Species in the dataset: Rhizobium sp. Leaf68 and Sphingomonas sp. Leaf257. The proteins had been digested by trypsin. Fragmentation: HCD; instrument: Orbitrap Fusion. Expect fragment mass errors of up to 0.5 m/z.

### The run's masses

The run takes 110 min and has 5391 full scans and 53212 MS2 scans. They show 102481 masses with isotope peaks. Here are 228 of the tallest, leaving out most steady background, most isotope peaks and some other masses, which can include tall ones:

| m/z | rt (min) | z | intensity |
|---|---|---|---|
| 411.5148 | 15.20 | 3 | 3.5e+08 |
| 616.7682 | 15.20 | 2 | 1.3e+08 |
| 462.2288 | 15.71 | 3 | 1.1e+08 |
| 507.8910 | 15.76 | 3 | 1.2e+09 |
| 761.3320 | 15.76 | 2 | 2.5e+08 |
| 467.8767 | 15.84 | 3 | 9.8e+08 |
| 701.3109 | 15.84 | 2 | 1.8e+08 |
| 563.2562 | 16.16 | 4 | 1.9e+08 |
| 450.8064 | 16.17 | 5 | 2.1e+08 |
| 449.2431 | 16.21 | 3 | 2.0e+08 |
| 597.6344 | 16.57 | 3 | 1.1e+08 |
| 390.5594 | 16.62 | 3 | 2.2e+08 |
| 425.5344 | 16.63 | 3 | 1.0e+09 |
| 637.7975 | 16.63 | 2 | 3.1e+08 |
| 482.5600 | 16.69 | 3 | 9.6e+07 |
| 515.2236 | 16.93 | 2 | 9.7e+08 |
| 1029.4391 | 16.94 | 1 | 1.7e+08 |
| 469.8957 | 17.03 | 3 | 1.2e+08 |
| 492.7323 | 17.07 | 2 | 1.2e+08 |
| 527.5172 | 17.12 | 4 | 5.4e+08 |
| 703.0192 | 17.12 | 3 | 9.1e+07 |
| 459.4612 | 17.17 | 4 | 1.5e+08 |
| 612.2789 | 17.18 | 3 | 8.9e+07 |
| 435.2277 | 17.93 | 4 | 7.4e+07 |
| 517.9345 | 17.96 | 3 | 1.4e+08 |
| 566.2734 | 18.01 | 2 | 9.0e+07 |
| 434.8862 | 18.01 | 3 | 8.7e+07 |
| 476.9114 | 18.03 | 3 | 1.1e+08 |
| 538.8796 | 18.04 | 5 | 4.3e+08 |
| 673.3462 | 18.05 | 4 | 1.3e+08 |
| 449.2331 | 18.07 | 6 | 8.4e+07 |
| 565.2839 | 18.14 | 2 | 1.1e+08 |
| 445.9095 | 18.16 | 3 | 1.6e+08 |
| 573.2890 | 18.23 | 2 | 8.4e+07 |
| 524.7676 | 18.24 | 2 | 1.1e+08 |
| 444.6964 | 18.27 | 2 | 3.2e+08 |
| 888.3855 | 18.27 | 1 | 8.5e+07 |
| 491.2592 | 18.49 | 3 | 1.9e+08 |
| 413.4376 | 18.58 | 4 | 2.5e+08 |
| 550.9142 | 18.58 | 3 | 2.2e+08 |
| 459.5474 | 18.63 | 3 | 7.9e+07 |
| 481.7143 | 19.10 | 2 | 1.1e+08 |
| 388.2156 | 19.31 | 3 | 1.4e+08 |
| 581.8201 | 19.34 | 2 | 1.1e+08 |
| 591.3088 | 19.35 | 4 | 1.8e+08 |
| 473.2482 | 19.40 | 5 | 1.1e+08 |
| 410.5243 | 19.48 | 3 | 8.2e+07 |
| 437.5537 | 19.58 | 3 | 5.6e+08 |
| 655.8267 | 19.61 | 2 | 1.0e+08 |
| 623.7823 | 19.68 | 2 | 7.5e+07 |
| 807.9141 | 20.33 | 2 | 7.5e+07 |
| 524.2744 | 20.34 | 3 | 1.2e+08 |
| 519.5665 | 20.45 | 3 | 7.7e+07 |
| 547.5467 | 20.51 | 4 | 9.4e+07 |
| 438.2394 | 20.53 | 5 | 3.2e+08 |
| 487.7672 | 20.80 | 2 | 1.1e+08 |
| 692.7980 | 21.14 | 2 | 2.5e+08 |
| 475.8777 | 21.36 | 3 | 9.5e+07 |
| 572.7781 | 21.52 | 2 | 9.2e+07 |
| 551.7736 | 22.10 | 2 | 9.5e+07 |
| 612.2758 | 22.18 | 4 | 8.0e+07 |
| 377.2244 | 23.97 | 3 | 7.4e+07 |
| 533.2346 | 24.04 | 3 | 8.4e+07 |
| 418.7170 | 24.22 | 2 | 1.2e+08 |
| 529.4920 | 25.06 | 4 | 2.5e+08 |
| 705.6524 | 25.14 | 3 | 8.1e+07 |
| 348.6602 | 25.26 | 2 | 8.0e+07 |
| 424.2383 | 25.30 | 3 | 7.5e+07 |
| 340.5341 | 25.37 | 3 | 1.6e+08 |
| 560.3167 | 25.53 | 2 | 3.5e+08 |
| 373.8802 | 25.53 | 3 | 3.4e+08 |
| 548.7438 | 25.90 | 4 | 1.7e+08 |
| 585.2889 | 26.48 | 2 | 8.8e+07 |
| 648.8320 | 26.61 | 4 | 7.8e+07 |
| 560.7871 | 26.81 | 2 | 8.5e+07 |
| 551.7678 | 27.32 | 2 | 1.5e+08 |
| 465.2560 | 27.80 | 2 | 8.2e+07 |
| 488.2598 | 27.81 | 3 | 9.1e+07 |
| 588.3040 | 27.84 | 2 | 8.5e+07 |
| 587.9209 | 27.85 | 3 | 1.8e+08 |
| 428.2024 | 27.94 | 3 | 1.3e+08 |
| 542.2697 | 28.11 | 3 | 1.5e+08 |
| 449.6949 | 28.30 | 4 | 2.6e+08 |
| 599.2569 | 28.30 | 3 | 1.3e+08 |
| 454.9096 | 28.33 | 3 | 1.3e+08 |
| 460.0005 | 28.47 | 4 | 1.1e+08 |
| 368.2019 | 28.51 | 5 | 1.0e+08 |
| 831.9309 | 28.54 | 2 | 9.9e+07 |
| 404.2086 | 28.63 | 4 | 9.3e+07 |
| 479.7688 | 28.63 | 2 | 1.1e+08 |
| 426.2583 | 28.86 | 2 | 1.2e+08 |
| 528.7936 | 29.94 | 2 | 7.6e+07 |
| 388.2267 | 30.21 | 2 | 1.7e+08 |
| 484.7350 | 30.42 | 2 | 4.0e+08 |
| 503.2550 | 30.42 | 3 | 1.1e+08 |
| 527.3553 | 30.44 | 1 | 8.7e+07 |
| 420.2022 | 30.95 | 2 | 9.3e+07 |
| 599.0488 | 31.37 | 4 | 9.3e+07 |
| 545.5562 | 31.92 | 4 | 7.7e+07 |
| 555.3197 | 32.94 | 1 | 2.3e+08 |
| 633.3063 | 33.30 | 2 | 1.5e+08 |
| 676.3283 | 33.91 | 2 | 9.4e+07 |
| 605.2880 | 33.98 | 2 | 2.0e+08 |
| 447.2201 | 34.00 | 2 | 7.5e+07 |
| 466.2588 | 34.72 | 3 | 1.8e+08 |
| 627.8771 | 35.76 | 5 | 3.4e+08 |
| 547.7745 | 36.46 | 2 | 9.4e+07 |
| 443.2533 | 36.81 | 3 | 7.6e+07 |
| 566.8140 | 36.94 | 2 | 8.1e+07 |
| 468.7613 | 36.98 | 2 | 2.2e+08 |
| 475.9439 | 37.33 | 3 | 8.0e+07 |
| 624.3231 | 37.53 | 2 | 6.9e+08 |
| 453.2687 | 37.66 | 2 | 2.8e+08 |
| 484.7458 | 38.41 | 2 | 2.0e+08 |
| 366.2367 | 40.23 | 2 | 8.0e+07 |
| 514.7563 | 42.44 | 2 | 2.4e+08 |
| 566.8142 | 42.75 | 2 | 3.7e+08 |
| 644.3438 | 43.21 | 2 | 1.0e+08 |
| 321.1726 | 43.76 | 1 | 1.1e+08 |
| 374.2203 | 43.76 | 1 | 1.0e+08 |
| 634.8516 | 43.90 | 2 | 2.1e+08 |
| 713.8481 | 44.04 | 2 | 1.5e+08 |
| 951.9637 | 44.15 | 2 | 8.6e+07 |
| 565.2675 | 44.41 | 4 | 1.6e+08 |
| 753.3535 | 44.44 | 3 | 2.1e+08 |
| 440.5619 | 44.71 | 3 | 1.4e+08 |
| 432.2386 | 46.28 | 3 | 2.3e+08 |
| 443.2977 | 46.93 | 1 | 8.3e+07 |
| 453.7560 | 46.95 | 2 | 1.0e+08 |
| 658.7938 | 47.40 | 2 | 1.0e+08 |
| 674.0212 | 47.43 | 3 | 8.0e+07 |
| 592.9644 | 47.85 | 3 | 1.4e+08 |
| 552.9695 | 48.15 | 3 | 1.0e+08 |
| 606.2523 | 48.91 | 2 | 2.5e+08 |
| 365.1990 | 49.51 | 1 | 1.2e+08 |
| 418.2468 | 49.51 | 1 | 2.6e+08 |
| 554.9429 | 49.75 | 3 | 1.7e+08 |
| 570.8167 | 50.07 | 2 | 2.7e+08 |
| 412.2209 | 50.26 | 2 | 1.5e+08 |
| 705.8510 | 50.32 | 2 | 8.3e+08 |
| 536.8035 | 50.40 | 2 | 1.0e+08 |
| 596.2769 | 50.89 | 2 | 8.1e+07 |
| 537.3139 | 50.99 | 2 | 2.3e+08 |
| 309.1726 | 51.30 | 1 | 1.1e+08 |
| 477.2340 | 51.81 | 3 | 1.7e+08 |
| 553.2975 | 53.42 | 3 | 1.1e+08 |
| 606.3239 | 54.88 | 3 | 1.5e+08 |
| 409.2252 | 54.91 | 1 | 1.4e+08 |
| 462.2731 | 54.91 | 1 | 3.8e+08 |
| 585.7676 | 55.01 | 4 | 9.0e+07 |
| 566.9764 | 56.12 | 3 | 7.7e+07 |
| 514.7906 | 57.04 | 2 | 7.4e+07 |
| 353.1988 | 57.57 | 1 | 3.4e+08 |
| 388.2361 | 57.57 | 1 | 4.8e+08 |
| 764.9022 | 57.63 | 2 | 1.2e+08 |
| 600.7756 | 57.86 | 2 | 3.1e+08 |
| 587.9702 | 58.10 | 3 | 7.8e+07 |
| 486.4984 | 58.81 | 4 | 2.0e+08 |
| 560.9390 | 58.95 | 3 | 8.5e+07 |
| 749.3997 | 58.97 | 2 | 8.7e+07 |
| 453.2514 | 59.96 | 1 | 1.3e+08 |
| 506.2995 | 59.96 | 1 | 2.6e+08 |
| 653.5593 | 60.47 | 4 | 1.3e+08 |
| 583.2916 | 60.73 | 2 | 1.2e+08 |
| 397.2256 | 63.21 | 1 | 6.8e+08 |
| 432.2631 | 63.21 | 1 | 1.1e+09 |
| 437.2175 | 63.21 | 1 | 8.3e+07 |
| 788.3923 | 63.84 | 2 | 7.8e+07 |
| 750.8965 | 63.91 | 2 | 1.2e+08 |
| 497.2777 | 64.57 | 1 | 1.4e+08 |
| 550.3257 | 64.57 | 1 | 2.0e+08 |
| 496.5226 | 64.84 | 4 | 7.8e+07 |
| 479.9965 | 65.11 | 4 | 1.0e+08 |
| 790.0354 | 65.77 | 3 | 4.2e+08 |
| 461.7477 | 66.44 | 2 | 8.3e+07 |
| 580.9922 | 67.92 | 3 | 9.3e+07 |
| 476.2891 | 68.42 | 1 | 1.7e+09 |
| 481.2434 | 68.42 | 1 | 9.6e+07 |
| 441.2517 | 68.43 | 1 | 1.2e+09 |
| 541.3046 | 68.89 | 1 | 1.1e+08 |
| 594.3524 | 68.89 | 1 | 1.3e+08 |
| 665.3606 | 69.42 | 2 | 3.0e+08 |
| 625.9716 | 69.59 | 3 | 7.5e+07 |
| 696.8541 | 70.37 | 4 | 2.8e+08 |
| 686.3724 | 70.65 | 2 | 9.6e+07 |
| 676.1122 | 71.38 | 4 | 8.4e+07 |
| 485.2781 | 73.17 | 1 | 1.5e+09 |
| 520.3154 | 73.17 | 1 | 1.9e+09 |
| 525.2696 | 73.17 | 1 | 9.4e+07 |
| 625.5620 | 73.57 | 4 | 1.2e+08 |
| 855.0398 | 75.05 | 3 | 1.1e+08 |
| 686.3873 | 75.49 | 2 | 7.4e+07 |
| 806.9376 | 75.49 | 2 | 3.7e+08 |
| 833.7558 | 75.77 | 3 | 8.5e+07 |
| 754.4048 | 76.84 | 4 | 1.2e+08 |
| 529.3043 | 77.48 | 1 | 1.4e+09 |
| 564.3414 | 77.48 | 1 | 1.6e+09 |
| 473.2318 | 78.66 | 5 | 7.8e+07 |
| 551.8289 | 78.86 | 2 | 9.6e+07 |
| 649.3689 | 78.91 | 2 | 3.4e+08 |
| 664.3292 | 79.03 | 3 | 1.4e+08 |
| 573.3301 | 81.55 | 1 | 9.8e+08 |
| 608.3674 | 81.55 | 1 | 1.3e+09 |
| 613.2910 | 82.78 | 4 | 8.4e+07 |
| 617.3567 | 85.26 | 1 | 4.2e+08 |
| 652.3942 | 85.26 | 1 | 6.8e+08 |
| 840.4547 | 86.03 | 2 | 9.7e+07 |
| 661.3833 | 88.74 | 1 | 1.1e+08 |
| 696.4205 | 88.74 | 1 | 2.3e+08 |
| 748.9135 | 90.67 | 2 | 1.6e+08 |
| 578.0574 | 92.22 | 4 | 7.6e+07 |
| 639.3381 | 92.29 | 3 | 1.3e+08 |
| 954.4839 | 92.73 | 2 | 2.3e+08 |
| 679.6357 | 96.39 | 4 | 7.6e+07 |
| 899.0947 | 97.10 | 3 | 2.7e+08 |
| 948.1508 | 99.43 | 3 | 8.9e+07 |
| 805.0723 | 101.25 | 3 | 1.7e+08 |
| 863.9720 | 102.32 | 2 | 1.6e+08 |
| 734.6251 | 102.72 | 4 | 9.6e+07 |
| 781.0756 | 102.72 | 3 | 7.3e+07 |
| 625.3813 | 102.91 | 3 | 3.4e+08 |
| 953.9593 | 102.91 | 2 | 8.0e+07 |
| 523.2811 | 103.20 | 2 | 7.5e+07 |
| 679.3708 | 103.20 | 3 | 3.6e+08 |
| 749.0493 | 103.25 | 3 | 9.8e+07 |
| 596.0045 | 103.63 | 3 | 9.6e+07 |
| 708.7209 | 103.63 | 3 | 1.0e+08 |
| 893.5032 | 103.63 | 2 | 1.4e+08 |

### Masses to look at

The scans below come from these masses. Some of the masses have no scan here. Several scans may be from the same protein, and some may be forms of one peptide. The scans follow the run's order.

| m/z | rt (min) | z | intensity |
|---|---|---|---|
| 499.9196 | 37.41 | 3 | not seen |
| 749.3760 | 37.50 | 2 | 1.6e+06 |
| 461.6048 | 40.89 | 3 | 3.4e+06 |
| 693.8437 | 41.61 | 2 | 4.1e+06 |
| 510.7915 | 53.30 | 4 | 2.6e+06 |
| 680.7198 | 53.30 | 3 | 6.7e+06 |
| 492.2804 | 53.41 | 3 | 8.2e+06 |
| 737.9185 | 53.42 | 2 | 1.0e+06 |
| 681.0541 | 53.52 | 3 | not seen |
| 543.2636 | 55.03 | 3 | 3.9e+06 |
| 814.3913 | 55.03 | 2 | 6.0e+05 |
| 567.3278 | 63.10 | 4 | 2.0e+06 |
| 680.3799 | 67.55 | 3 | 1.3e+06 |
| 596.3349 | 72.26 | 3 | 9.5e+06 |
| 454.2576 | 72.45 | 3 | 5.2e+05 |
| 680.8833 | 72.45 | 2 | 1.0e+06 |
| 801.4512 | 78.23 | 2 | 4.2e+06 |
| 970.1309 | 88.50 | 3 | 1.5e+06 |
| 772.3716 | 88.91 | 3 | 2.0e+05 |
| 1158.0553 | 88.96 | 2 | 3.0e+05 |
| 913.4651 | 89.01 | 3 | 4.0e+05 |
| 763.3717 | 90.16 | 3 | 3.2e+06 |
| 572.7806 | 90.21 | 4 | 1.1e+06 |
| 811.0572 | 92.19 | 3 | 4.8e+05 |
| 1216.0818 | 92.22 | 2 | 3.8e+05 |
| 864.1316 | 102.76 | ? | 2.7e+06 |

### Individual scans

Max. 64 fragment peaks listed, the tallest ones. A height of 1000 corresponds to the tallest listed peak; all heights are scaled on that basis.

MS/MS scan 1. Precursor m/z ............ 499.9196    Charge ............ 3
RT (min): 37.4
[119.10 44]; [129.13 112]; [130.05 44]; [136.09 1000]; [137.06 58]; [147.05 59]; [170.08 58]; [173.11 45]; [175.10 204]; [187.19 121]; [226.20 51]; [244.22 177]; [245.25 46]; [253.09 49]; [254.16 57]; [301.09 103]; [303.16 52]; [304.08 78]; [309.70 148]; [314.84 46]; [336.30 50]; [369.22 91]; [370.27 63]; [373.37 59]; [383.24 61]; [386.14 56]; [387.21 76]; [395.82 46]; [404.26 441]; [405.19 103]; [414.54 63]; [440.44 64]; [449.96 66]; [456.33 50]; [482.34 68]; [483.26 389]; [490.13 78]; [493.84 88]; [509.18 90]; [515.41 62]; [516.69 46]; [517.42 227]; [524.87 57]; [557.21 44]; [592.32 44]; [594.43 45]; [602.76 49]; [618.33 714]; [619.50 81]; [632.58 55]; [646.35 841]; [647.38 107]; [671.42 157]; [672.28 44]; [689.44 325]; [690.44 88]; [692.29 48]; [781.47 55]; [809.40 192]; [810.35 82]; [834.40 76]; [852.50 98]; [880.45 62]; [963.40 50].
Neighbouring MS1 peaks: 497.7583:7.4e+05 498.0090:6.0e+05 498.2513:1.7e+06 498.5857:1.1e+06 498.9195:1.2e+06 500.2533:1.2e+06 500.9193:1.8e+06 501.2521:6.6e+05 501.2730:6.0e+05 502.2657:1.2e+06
Annotated peaks: Imm-Y (136.09), b5 (646.35), y5 (618.33), y3 (404.26), b4 (483.26), y6 (689.44), y4 (517.42), y1 (175.10), b6 (809.40), y11²⁺ or y6-H2O (671.42), y5²⁺ (309.70), a1 (129.13), b5 isotope (647.38), y7 (852.50), b3 (369.22), y6 isotope (690.44), b6 isotope (810.35), y5 isotope (619.50), y3-NH3 (387.21), b7 (880.45), b2 (254.16), y2 (303.16), a2 (226.20)
Top hit: RPDNYYATITQR (high, 99%)
From: Insulinase family protein (HKX05_12700, A0A7Y7QYA1, Sphingomonas sanguinis)

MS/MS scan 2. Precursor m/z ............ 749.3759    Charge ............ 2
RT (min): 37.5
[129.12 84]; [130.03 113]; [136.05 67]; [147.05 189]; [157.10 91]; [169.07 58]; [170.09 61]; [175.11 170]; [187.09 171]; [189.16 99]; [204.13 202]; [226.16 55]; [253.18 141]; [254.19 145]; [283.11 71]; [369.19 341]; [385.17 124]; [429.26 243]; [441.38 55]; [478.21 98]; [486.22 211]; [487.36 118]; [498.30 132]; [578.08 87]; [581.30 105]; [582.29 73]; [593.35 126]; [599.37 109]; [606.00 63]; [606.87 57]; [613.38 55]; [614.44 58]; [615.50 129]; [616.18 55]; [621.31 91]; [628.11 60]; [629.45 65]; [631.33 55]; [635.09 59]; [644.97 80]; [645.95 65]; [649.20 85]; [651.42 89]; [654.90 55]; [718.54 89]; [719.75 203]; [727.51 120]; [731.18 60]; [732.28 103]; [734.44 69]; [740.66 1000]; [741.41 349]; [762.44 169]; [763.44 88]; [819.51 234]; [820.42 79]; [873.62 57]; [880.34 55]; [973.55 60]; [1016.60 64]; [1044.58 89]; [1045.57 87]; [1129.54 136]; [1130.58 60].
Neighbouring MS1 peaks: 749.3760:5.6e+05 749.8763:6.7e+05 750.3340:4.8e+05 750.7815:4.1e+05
Same neutral mass as scan 1, at another charge and at about the same time. Recurring here: scan 1's b2, b3, b7 and y1.
Annotated peaks: p-H2O²⁺ (740.66), b3 (369.19), y1 (175.11), b2 (254.19), y9 (1129.54), y1-H2O (157.10), a1 (129.12), Imm-Y (136.05), b5-NH3 (629.45), y9 isotope (1130.58), b5-H2O (628.11), a2 (226.16), b7 (880.34)
Top hit: RPDNYYATITQR (fairly high, 90%)
From: Insulinase family protein (HKX05_12700, A0A7Y7QYA1, Sphingomonas sanguinis)

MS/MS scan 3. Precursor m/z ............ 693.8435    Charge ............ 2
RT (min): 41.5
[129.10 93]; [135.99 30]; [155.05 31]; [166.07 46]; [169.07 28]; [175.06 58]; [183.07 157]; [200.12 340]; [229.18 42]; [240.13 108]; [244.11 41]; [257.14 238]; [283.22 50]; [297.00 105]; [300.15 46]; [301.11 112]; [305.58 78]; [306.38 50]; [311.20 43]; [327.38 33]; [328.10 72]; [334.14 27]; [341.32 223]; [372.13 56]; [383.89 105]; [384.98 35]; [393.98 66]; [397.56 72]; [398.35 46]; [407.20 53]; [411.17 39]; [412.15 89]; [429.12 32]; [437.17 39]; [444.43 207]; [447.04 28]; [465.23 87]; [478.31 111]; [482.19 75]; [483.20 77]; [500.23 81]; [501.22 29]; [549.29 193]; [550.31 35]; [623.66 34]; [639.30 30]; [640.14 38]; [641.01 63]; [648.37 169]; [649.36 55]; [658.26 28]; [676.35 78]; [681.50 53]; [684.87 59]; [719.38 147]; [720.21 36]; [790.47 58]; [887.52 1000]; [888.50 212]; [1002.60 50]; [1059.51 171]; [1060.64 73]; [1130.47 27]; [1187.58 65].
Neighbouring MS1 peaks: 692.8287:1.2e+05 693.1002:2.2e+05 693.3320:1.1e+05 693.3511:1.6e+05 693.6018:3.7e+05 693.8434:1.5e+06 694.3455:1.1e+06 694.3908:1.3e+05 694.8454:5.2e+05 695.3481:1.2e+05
Annotated peaks: y9 (887.52), b2 (200.12), b3 (257.14), y9 isotope (888.50), y9²⁺ (444.43), y5 (549.29), y11 (1059.51), y6 (648.37), b2-NH3 (183.07), y7 (719.38), y4 (478.31), b3-NH3 (240.13), b6 (500.23), b6-NH3 (483.20), b6-H2O (482.19), y11 isotope (1060.64), b4 (328.10), y13 (1187.58), p-H2O²⁺ (684.87), y1 (175.06), y8 (790.47), y6 isotope (649.36), y3 (407.20), y10 (1002.60), a4 (300.15), b4-NH3 (311.20), a3 (229.18), y7 isotope (720.21), y5 isotope (550.31), b6 isotope (501.22)
Top hit: AQGAGDPAAVAAMTR (high, 99%)
From: Insulinase family protein (HKX05_12700, A0A7Y7QYA1, Sphingomonas sanguinis)

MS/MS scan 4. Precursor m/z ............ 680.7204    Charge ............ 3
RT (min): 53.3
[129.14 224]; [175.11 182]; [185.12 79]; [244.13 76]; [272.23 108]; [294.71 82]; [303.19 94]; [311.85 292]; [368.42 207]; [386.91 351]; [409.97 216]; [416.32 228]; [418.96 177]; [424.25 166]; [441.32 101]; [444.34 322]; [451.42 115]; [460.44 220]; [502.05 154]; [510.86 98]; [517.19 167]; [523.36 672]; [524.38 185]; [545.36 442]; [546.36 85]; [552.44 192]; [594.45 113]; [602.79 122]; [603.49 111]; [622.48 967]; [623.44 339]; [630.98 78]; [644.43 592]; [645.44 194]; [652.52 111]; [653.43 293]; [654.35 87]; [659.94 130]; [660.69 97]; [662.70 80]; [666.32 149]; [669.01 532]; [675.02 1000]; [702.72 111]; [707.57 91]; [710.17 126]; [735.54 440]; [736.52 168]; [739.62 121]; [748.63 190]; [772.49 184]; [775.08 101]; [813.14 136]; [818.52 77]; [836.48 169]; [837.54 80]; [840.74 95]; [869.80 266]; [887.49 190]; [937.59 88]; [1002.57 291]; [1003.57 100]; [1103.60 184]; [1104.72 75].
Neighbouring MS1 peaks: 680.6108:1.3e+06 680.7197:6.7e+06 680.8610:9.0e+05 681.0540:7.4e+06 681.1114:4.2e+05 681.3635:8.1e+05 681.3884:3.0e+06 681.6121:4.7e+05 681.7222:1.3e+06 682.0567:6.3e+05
Annotated peaks: p-H2O³⁺ (675.02), b6 (622.48), b5 (523.36), y5 (644.43), y4 (545.36), b7 (735.54), y6²⁺ (386.91), b6 isotope (623.44), y7²⁺ (444.34), y11²⁺ (653.43), b6²⁺ (311.85), y8 (1002.57), b16²⁺ (869.80), y3 (416.32), a1 (129.14), b7²⁺ (368.42), y5 isotope (645.44), y9²⁺ (552.44), y7 (887.49), b14²⁺ (748.63), b5 isotope (524.38), y6 (772.49), y9 (1103.60), y1 (175.11), b8²⁺ (418.96), b8 (836.48), b7 isotope (736.52), b4 (424.25), y8²⁺ (502.05), b15²⁺ (813.14), y12²⁺ (710.17), y10²⁺ (602.79), b14-H2O²⁺ (739.62), y8 isotope (1003.57), b10-H2O²⁺ (510.86), y2 (303.19), a7 (707.57), b9 (937.59), y4 isotope (546.36), b8 isotope (837.54), b8-H2O (818.52), y9 isotope (1104.72)
Top hit: RAPVVVLTTTDDKVEIQR (high, 99%)
From: Chemotaxis protein CheY (HKX05_00400, A0A147ISB4, Sphingomonas sanguinis)

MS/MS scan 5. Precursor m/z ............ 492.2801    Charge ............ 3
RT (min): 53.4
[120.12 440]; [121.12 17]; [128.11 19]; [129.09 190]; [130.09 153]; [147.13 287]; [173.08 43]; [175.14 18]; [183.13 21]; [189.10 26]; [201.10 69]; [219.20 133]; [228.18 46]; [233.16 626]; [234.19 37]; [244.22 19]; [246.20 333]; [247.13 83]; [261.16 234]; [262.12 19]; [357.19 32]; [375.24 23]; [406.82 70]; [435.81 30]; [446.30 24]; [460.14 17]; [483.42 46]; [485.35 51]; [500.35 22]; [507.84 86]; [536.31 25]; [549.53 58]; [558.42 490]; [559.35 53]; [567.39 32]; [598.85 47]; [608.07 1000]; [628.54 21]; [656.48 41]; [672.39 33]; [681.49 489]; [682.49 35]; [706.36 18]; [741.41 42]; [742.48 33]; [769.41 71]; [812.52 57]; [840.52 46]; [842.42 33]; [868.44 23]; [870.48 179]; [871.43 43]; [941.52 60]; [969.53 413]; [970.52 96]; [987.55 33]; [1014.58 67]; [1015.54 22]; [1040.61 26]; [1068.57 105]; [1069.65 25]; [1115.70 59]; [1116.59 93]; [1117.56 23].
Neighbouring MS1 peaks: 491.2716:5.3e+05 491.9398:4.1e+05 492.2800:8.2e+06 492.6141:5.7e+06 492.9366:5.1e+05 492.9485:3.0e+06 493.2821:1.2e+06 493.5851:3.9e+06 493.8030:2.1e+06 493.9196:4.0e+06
Annotated peaks: y11²⁺ (608.07), a2 (233.16), y10²⁺ (558.42), y12²⁺ (681.49), Imm-F (120.12), y2 (246.20), y1 (147.13), b2 (261.16), y1-H2O (129.09), y9²⁺ (507.84), y7²⁺ (406.82), y9 (1014.58), y10 (1115.70), y7 (812.52), y11-H2O²⁺ (598.85), y2-H2O (228.18), y6 (656.48), y12-H2O²⁺ (672.39), y3-H2O (357.19), y4 (446.30), y3 (375.24), y9 isotope (1015.54)
Top hit: IFVTSDRPLAEVK (high, 99%)
From: Insulinase family protein (HKX05_12700, A0A7Y7QYA1, Sphingomonas sanguinis)

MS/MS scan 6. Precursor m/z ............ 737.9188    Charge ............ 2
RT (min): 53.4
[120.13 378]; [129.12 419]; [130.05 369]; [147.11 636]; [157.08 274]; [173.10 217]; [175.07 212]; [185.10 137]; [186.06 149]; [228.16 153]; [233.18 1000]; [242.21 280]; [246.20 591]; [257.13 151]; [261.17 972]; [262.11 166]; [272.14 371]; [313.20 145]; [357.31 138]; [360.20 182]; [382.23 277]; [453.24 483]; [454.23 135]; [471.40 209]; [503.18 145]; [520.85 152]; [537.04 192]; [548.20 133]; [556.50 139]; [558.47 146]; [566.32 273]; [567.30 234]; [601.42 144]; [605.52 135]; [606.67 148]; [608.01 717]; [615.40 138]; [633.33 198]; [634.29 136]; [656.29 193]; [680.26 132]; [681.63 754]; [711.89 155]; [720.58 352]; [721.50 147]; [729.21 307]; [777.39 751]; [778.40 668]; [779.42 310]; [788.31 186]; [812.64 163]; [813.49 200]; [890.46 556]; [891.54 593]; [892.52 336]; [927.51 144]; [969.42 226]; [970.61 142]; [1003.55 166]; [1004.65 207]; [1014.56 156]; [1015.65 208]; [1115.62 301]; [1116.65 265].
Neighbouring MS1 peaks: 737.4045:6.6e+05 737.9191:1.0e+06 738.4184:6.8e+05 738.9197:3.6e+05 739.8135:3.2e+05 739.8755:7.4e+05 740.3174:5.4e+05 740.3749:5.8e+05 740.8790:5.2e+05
The same neutral mass as scan 5, at another charge and at about the same time. The peaks in common include scan 5's y2, y6, y7, y9, y10, y10²⁺, y11²⁺ and y12²⁺.
Annotated peaks: a2 (233.18), b2 (261.17), y12²⁺ (681.63), y11²⁺ (608.01), y1 (147.11), y2 (246.20), y1-H2O (129.12), Imm-F (120.13), p-H2O²⁺ (729.21), y10 (1115.62), y10 isotope (1116.65), y6 (656.29), b3 (360.20), y7 (812.64), y9 (1014.56), y2-H2O (228.16), y10²⁺ (558.47), y8 (927.51), y3-H2O (357.31), b5 (548.20)
Top hit: IFVTSDRPLAEVK (high, 99%)
From: Insulinase family protein (HKX05_12700, A0A7Y7QYA1, Sphingomonas sanguinis)

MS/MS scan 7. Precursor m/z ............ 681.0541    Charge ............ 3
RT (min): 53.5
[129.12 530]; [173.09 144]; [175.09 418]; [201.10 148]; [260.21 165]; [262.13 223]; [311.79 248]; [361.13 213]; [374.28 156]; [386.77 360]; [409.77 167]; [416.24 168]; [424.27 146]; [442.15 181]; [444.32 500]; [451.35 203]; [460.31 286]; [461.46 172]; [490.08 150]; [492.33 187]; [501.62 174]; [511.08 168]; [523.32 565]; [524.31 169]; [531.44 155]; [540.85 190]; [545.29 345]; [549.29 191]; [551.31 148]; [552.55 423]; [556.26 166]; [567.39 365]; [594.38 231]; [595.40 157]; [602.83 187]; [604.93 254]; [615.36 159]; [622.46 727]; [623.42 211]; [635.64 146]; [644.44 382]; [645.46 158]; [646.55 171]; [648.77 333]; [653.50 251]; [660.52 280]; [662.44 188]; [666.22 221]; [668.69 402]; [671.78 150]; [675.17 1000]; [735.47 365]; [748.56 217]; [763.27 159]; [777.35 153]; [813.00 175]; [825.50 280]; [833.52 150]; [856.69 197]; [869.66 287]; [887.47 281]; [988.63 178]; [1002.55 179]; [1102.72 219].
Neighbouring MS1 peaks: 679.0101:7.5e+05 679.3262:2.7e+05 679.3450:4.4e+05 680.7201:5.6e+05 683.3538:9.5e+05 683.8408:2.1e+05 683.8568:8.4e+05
Annotated peaks: b6 (622.46), b5 (523.32), a1 (129.12), y7²⁺ (444.32), y9²⁺ (552.55), y1 (175.09), y5 (644.44), b7 (735.47), y6²⁺ (386.77), y4 (545.29), b16²⁺ (869.66), y7 (887.47), y11²⁺ (653.50), b6²⁺ (311.79), b5²⁺ (262.13), b14²⁺ (748.56), b6 isotope (623.42), y10²⁺ (602.83), y8 (1002.55), b15²⁺ (813.00), b5 isotope (524.31), y3 (416.24), y5 isotope (645.46), b4 (424.27)
Top hit: RAPVVVLTTTDDKVEIQR selected as M+1 (high, 99%)
From: Chemotaxis protein CheY (HKX05_00400, A0A147ISB4, Sphingomonas sanguinis)

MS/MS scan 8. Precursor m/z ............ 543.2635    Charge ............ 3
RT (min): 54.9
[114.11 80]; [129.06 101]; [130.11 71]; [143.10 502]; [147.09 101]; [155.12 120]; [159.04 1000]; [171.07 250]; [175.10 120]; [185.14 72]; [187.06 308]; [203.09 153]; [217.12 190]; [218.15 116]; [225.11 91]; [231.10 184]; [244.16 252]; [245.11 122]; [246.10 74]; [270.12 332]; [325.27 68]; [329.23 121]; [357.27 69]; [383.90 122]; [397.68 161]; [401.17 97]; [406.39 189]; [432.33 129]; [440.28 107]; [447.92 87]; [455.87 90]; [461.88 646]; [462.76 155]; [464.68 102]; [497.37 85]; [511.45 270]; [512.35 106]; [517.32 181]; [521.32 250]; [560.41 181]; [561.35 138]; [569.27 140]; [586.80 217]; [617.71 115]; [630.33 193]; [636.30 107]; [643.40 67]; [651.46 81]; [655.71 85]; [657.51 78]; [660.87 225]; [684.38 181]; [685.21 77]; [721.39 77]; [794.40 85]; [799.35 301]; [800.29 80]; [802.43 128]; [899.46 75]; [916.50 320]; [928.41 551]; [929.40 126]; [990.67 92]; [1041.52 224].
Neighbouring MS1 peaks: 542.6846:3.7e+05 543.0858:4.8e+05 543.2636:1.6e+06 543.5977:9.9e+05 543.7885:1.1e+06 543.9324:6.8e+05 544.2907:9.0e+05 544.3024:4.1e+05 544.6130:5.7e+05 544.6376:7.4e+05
Annotated peaks: a2 (159.04), y8 (928.41), b2 (187.06), y7 (799.35), b3 (244.16), y9²⁺ or b10-H2O²⁺ (521.32), y9 (1041.52), y10²⁺ (586.80), b8-H2O²⁺ (406.39), y6 (684.38), y5 (569.27), y8 isotope (929.40), a4 (329.23), y1 (175.10), y11²⁺ (636.30), y4 (440.28), y8²⁺ (464.68), y7 isotope (800.29), y13²⁺ (721.39), y6 isotope (685.21), b4 (357.27)
Top hit: SVGIVMIEDDEGHAR (high, 99%)
From: Chemotaxis protein CheY (HKX05_00400, A0A147ISB4, Sphingomonas sanguinis)

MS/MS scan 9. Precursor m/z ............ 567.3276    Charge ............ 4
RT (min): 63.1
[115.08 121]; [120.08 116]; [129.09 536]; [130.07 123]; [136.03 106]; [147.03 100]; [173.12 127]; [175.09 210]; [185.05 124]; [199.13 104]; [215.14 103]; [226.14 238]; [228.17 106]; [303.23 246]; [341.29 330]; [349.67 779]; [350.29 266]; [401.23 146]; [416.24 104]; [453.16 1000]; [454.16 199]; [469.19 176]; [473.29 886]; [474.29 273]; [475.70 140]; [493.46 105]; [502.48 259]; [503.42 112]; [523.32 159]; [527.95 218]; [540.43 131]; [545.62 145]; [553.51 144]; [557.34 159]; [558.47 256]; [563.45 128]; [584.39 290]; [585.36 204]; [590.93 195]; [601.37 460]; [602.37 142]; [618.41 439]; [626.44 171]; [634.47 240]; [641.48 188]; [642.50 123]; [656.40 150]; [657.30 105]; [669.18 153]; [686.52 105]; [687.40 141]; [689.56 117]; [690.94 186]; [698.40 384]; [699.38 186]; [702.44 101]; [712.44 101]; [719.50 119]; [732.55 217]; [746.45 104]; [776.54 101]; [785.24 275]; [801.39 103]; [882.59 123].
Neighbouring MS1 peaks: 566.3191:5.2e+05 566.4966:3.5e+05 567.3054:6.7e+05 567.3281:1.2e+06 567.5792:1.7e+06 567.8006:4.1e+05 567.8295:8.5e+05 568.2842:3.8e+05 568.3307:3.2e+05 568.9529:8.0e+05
Annotated peaks: y5 (473.29), y7²⁺ (349.67), y6 (601.37), y7 (698.40), y5 isotope (474.29), y3 (303.23), b12²⁺ (634.47), b14-H2O²⁺ (732.55), y1 (175.09), b6 (641.48), b13²⁺ (690.94), y7 isotope (699.38), y6 isotope (602.37), b9 (882.59), b2 (228.17), y4 (416.24), y2-NH3 (215.14), b7 (712.44)
Top hit: VKAQTLAGIKQELTSPQGLAGR (high, 99%)
From: Insulinase family protein (HKX05_12700, A0A7Y7QYA1, Sphingomonas sanguinis)

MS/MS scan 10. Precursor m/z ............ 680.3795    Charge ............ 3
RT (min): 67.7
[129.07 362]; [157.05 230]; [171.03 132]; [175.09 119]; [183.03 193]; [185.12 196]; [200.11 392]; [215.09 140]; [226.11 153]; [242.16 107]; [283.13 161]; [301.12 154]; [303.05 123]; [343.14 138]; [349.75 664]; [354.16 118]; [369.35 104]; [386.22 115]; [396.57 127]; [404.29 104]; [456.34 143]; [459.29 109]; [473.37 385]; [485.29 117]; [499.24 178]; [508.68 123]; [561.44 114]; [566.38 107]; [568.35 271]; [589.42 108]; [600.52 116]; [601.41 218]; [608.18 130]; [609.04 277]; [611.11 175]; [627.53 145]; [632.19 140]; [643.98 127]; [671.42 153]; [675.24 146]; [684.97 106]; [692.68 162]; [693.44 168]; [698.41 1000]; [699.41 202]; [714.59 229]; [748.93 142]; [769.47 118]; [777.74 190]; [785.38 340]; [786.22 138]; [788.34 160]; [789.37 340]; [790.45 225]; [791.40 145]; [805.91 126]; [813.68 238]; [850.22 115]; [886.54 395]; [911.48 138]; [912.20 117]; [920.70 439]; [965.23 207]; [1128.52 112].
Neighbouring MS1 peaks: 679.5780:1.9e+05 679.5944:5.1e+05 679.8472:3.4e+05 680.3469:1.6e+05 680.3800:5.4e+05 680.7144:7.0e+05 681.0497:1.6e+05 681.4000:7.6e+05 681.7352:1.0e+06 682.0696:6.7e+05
Against scan 9, this peptide measures about 227.16 Da lighter. Recurring here: that scan's y1, y5, y6, y7 and y7²⁺. Shifted by that mass: scan 9's b7 to 485.29 (b5 here).
Annotated peaks: y7 (698.41), y7²⁺ (349.75), y18²⁺ (920.70), y9 (886.54), b2 (200.11), y5 (473.37), y8 (785.38), b11-H2O²⁺ (568.35), y16²⁺ (813.68), y6 (601.41), y7 isotope (699.41), b3-H2O (283.13), b3 (301.12), b13²⁺ (671.42), y5-NH3 or b9²⁺ (456.34), b9 (911.48), y8 isotope (786.22), y1 (175.09), b5 (485.29)
Top hit: AQTLAGIKQELTSPQGLAGR (high, 99%)
From: Insulinase family protein (HKX05_12700, A0A7Y7QYA1, Sphingomonas sanguinis)

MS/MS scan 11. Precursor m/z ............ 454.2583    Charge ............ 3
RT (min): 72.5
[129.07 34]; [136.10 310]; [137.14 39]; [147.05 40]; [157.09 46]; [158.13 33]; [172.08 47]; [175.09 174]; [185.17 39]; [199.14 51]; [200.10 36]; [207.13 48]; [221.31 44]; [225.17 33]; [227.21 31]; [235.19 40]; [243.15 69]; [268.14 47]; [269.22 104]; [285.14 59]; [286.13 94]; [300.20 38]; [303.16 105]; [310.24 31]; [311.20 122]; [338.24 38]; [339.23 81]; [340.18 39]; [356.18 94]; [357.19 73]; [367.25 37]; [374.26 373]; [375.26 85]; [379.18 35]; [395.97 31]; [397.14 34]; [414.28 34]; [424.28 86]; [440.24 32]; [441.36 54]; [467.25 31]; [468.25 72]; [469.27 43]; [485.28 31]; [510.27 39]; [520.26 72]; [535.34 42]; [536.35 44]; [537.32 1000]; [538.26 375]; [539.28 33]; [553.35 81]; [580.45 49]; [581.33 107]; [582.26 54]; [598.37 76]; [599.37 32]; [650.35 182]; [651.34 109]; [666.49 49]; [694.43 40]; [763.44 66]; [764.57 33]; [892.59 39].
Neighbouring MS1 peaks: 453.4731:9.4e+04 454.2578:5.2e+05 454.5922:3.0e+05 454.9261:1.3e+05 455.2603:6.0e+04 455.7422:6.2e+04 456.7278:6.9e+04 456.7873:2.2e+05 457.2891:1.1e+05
Annotated peaks: y4 (537.32), y4 isotope (538.26), y3 (374.26), Imm-Y (136.10), y5 (650.35), y1 (175.09), y2 (303.16), y4²⁺ (269.22), y2-NH3 (286.13), b4 or b7²⁺ (356.18), y3 isotope (375.26), b4-NH3 (339.23), b6 (598.37), y4-NH3 (520.26), y6 (763.44), y2-H2O (285.14), b2 (185.17), y7 (892.59), y6 isotope (764.57), b6 isotope (599.37)
Top hit: LANGIELIYAQR (high, 99%)
From: Insulinase family protein (HKX05_12700, A0A7Y7QYA1, Sphingomonas sanguinis)

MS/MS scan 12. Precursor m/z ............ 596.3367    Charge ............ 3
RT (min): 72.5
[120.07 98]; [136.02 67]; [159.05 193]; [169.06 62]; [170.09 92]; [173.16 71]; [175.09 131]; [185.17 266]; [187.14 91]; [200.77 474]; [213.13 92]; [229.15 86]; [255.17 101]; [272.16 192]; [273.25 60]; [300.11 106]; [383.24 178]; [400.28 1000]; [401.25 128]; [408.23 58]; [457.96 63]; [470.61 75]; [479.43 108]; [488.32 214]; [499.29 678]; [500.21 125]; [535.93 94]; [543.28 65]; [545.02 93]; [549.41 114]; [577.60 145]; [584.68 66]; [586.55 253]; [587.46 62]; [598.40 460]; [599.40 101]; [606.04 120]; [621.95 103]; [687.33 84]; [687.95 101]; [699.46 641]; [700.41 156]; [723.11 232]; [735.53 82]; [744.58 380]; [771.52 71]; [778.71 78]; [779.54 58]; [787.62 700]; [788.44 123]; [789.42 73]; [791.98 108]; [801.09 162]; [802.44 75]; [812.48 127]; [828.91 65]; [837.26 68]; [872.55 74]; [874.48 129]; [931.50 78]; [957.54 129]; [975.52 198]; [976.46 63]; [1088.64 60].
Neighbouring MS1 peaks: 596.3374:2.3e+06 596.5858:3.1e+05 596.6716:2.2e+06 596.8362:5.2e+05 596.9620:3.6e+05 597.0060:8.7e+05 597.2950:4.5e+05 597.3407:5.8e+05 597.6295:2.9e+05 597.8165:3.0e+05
Annotated peaks: y4 (400.28), y5 (499.29), y7 (699.46), y4²⁺ (200.77), y6 (598.40), y14²⁺ (744.58), b10-H2O²⁺ (586.55), b8²⁺ (488.32), b8 (975.52), Imm-W (159.05), a2 or b4²⁺ (272.16), y4-NH3 (383.24), y15²⁺ (801.09), y7 isotope (700.41), y1 (175.09), b7 (874.48), b8-H2O (957.54), y4 isotope (401.25), y8 (812.48), y5 isotope (500.21), y15-H2O²⁺ (791.98), b8-H2O²⁺ (479.43), b2 (300.11), y6 isotope (599.40), b9-H2O²⁺ (535.93), b9²⁺ (545.02), y2-NH3 (229.15), y14-H2O²⁺ (735.53), b14²⁺ (771.52), Imm-Y (136.02), b4 (543.28), b8 isotope (976.46), b9 (1088.64)
Top hit: WLSRPAYTLTVVPGAR (high, 99%)
From: Insulinase family protein (HKX05_12700, A0A7Y7QYA1, Sphingomonas sanguinis)

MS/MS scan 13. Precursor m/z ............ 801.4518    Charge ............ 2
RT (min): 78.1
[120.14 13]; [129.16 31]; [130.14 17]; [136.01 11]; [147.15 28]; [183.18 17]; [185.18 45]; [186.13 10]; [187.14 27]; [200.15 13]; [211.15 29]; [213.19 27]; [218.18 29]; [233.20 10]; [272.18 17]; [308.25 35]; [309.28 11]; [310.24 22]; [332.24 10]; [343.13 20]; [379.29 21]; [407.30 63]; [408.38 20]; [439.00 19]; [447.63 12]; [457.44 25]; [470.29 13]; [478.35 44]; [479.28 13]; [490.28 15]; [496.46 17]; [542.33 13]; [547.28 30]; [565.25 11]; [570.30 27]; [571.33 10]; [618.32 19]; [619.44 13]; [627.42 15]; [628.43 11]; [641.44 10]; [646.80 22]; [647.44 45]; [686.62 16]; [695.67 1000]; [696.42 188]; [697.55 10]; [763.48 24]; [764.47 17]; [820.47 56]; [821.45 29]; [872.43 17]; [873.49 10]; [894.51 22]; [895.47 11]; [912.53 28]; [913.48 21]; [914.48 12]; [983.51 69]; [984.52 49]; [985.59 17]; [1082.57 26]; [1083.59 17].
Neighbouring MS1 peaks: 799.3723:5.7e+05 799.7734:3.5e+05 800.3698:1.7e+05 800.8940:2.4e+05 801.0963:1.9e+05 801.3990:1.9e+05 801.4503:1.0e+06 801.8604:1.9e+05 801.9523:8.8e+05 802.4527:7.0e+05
Annotated peaks: y13²⁺ (695.67), y9 (983.51), b4 (407.30), y8 (820.47), y9 isotope (984.52), a2 (185.18), y4 (478.35), y1-H2O (129.16), y5-H2O (547.28), y2 (218.18), y1 (147.15), b2 (213.19), y10 (1082.57), y7 (763.48), b3 (310.24), y12²⁺ (646.80), a4 (379.29), b4 isotope (408.38), y10 isotope (1083.59), y4 isotope (479.28)
Top hit: VLPPLVYGPTSPYAK (high, 99%)
From: Insulinase family protein (HKX05_12700, A0A7Y7QYA1, Sphingomonas sanguinis)

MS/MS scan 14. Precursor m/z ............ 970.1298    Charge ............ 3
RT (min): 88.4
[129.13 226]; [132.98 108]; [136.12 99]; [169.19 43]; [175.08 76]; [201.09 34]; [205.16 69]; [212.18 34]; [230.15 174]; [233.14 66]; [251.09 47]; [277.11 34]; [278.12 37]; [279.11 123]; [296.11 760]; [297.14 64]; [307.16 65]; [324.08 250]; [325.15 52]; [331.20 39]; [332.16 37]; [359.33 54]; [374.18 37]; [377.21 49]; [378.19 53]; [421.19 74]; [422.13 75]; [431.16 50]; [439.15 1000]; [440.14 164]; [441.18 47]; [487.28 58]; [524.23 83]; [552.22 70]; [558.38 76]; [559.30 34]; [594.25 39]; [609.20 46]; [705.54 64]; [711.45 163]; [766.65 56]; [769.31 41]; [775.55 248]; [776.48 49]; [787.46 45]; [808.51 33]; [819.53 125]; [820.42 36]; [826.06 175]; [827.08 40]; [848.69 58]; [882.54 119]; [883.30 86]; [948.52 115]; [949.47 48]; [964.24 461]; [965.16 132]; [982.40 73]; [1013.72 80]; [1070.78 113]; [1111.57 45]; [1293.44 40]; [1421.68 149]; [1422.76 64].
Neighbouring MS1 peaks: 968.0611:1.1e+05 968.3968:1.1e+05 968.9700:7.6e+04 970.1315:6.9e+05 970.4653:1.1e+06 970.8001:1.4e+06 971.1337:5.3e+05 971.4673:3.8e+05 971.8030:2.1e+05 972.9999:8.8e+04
Annotated peaks: b3 (439.15), a2 (296.11), b2 (324.08), y13²⁺ (775.55), y14²⁺ (826.06), b3 isotope (440.14), y12²⁺ (711.45), y12 (1421.68), y7 (819.53), y15²⁺ (882.54), y8 (948.52), y18²⁺ (1070.78), a1 (132.98), Imm-Y (136.12), a4 (524.23), y17²⁺ (1013.72), y5 (558.38), y1 (175.08), b3-H2O (421.19), b8 (982.40), b4 (552.22), y6 (705.54), y12 isotope (1422.76), y4 (487.28), y3 (359.33), y8 isotope (949.47), b5 (609.20), y9 (1111.57), b6 (769.31), y22²⁺ (1293.44), y7 isotope (820.42), y5 isotope (559.30)
Top hit: C(+57.02)YDLGC(+57.02)NVYITKPVNYENFAQAIR (high, 99%)
From: Chemotaxis protein CheY (HKX05_00400, A0A147ISB4, Sphingomonas sanguinis)

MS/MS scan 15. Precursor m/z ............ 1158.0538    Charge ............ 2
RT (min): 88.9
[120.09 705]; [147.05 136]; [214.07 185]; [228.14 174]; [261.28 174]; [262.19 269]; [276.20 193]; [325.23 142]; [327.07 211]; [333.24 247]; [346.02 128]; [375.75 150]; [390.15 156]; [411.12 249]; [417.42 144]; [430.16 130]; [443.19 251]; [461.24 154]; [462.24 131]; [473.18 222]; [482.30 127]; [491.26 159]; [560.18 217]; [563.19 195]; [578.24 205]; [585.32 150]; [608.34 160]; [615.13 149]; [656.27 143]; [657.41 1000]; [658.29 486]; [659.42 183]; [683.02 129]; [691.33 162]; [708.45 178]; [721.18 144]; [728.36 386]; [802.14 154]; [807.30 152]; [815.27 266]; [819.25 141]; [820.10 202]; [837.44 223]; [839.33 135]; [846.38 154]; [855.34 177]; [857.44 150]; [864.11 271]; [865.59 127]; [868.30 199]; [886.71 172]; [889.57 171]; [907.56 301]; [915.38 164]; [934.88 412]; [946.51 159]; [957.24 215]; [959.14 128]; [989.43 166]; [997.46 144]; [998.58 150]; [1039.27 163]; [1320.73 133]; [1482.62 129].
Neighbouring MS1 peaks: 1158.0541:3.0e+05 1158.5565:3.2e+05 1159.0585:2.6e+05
Annotated peaks: y6 (657.41), Imm-F (120.09), y6 isotope (658.29), y7 (728.36), y2 or b3 (262.19), y3 (333.24), b8-NH3 (837.44), b5-H2O (473.18), b6-H2O or y5 (560.18), b6 (578.24), b5 (491.26), y9 (946.51), b4 (390.15), y4 (461.24), y1 (147.05), b14-H2O (1482.62)
Top hit: GGFQTSEFAAPYIMSAPVQADK (high, 99%)
From: Insulinase family protein (HKX05_12700, A0A7Y7QYA1, Sphingomonas sanguinis)

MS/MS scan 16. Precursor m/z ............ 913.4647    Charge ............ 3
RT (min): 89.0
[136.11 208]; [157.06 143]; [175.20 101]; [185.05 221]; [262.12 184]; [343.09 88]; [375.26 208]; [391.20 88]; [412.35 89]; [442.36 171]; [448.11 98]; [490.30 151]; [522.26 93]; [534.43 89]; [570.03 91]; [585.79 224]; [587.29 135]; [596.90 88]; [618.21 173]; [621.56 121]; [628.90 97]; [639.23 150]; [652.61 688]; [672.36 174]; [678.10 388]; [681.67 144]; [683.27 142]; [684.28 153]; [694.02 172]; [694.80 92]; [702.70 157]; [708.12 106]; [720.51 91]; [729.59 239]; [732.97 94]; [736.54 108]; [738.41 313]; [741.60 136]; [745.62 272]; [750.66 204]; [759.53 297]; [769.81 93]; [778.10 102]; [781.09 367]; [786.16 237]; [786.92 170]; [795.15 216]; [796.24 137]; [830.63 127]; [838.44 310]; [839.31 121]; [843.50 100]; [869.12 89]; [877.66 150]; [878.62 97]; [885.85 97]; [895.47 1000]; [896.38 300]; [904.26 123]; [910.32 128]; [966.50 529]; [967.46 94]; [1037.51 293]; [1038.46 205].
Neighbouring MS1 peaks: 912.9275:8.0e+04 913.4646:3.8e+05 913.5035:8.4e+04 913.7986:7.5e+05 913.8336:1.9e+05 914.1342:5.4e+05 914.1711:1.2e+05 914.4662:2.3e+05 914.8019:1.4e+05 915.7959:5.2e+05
Annotated peaks: no assignments
Top hit: unknown

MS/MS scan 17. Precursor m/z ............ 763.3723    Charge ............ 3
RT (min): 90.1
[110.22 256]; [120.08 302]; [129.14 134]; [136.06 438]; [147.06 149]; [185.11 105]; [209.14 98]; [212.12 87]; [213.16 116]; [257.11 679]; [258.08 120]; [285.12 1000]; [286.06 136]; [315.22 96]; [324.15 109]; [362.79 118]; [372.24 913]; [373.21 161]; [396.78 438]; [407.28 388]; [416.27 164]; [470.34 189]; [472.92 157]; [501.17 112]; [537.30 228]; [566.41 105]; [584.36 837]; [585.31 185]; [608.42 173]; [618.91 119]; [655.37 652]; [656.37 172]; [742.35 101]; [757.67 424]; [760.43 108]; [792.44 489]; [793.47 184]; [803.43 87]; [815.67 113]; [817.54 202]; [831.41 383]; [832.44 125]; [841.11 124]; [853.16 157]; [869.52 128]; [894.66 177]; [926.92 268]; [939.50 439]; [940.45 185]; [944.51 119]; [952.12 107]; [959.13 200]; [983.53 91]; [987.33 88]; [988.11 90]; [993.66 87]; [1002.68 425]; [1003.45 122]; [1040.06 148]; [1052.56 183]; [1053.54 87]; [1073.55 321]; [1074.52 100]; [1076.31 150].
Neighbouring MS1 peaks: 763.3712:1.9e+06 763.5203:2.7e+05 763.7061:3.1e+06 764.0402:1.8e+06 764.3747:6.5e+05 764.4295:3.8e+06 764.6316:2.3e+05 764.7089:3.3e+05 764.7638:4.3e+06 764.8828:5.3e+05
Annotated peaks: b2 (285.12), y4 (372.24), y6 (584.36), a2 (257.11), y7 (655.37), y8 (792.44), y9 (939.50), Imm-Y (136.06), y8²⁺ (396.78), y19²⁺ (1002.68), p-H2O³⁺ (757.67), b8 (831.41), b10 (1073.55), Imm-F (120.08), b10²⁺ (537.30), b14²⁺ (817.54), b17²⁺ (959.13), y9²⁺ or y5-NH3 (470.34), y6 isotope (585.31), y9 isotope (940.45), y8 isotope (793.47), y10 (1052.56), y17²⁺ (894.66), y11²⁺ (608.42), y7 isotope (656.37), b8²⁺ (416.27), y4 isotope (373.21), b15²⁺ (853.16), b9²⁺ (472.92), y20²⁺ (1076.31), y1 (147.06), y1-H2O (129.14), b8 isotope (832.44), b11²⁺ (618.91), b9 (944.51), y15²⁺ (815.67), b4 (501.17), b7 (760.43), y18²⁺ (952.12), b7-H2O (742.35), b10 isotope (1074.52), y3 (315.22), y10 isotope (1053.54), a8 (803.43), y19-H2O²⁺ (993.66)
Top hit: HFTDGTTALEYLFHAPDGPAK (high, 99%)
From: Chemotaxis protein CheY (HKX05_00400, A0A147ISB4, Sphingomonas sanguinis)

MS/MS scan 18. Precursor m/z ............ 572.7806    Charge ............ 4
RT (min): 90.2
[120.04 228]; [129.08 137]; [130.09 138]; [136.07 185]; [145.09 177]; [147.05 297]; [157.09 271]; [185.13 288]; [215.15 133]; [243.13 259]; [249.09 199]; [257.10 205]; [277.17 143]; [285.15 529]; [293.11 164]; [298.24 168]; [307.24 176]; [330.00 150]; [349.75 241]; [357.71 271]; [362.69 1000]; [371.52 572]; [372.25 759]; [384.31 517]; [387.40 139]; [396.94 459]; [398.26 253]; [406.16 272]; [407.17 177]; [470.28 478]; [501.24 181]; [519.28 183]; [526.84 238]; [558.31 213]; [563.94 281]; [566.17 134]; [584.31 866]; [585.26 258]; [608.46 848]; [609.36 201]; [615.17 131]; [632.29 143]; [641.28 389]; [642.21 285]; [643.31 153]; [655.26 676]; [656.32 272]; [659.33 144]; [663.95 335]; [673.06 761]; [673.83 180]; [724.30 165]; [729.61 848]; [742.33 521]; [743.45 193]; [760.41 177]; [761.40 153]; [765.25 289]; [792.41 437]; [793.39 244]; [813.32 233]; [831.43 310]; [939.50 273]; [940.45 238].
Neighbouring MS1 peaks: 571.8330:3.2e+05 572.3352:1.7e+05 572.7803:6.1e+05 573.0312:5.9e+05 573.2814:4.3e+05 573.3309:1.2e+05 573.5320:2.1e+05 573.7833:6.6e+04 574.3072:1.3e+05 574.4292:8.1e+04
The same neutral mass as scan 17, at another charge and at about the same time. The peaks in common include that scan's y1, y4, y6, y7, y8, y8²⁺, y9 and y11²⁺.
Annotated peaks: y6 (584.31), y11²⁺ (608.46), y13²⁺ (729.61), y12²⁺ (673.06), y4 (372.25), y7 (655.26), b2 (285.15), b7-H2O (742.33), y9²⁺ or y5-NH3 (470.28), y8²⁺ (396.94), y8 (792.41), b6-H2O (641.28), b8 (831.43), y1 (147.05), y14²⁺ (765.25), y9 (939.50), y7 isotope (656.32), y6 isotope (585.26), y8 isotope (793.39), y10²⁺ (526.84), b8-H2O (813.32), Imm-F (120.04), b5 (558.31), a2 (257.10), b7-H2O isotope (743.45), Imm-Y (136.07), b4 (501.24), b7 (760.41), b6 (659.33), y1-NH3 (130.09), y1-H2O (129.08)
Top hit: HFTDGTTALEYLFHAPDGPAK (high, 99%)
From: Chemotaxis protein CheY (HKX05_00400, A0A147ISB4, Sphingomonas sanguinis)

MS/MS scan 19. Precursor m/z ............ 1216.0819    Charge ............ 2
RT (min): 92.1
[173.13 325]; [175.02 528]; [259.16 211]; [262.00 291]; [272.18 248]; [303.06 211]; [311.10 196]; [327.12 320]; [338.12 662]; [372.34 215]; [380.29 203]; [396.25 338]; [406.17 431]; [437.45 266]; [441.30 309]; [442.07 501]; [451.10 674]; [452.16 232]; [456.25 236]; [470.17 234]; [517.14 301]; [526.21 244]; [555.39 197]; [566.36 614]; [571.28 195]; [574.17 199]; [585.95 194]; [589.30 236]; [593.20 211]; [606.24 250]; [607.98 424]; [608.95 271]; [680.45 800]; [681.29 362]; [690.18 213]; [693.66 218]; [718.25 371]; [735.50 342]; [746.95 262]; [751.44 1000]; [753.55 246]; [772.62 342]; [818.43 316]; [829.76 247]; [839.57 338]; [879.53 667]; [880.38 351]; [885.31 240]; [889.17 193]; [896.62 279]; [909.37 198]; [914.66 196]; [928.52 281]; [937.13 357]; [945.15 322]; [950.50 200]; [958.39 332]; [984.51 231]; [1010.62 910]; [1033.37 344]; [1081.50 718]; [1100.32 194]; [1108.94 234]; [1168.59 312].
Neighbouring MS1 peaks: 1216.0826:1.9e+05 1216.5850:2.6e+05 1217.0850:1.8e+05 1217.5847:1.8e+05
Annotated peaks: y6 (751.44), y8 (1010.62), y5 (680.45), y9 (1081.50), y3 (451.10), y7 (879.53), y2 (338.12), y4 (566.36), y1 (175.02), y5 isotope (681.29), y7 isotope (880.38), b7 (735.50), a2 (173.13), b8-H2O (818.43), y10 (1168.59), b5-H2O (441.30), b6 (606.24), b6-NH3 (589.30), y3 isotope (452.16)
Top hit: SLSGNFETSGAVLSAMQANDLYR (high, 99%)
From: Insulinase family protein (HKX05_12700, A0A7Y7QYA1, Sphingomonas sanguinis)

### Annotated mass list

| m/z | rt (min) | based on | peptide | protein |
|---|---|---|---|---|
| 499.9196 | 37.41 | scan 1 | RPDNYYATITQR | Insulinase family protein (A0A7Y7QYA1) |
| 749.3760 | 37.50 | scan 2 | RPDNYYATITQR | Insulinase family protein (A0A7Y7QYA1) |
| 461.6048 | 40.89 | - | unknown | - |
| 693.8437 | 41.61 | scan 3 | AQGAGDPAAVAAMTR | Insulinase family protein (A0A7Y7QYA1) |
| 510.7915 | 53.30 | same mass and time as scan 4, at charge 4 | RAPVVVLTTTDDKVEIQR | Chemotaxis protein CheY (A0A147ISB4) |
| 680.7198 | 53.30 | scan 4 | RAPVVVLTTTDDKVEIQR | Chemotaxis protein CheY (A0A147ISB4) |
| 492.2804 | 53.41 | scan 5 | IFVTSDRPLAEVK | Insulinase family protein (A0A7Y7QYA1) |
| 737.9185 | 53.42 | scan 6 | IFVTSDRPLAEVK | Insulinase family protein (A0A7Y7QYA1) |
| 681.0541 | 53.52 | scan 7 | RAPVVVLTTTDDKVEIQR selected as M+1 | Chemotaxis protein CheY (A0A147ISB4) |
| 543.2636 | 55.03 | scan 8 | SVGIVMIEDDEGHAR | Chemotaxis protein CheY (A0A147ISB4) |
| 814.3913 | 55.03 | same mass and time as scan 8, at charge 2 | SVGIVMIEDDEGHAR | Chemotaxis protein CheY (A0A147ISB4) |
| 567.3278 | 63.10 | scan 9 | VKAQTLAGIKQELTSPQGLAGR | Insulinase family protein (A0A7Y7QYA1) |
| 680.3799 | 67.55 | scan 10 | AQTLAGIKQELTSPQGLAGR | Insulinase family protein (A0A7Y7QYA1) |
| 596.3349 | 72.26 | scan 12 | WLSRPAYTLTVVPGAR | Insulinase family protein (A0A7Y7QYA1) |
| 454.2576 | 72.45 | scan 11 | LANGIELIYAQR | Insulinase family protein (A0A7Y7QYA1) |
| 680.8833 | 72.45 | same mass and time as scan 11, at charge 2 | LANGIELIYAQR | Insulinase family protein (A0A7Y7QYA1) |
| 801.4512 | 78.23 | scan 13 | VLPPLVYGPTSPYAK | Insulinase family protein (A0A7Y7QYA1) |
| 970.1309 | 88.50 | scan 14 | C(+57.02)YDLGC(+57.02)NVYITKPVNYENFAQAIR | Chemotaxis protein CheY (A0A147ISB4) |
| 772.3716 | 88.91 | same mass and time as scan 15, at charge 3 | GGFQTSEFAAPYIMSAPVQADK | Insulinase family protein (A0A7Y7QYA1) |
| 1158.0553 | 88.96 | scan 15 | GGFQTSEFAAPYIMSAPVQADK | Insulinase family protein (A0A7Y7QYA1) |
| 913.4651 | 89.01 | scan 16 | unknown | - |
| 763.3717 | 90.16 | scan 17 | HFTDGTTALEYLFHAPDGPAK | Chemotaxis protein CheY (A0A147ISB4) |
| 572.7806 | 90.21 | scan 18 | HFTDGTTALEYLFHAPDGPAK | Chemotaxis protein CheY (A0A147ISB4) |
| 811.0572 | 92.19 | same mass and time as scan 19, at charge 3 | SLSGNFETSGAVLSAMQANDLYR | Insulinase family protein (A0A7Y7QYA1) |
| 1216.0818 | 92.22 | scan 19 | SLSGNFETSGAVLSAMQANDLYR | Insulinase family protein (A0A7Y7QYA1) |
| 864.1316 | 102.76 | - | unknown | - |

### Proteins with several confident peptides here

- Scans 1, 2, 3, 5, 6, 9, 10, 11, 12, 13, 15 and 19: 10 peptides of Insulinase family protein (HKX05_12700, A0A7Y7QYA1, Sphingomonas sanguinis). These scans cover residues 450-465, 513-524, 625-676, 694-706, 798-819 and 855-889 of its 948 residues.
- Scans 4, 7, 8, 14, 17 and 18: 4 peptides of Chemotaxis protein CheY (HKX05_00400, A0A147ISB4, Sphingomonas sanguinis). These scans cover residues 6-20, 37-57 and 90-131 of its 147 residues.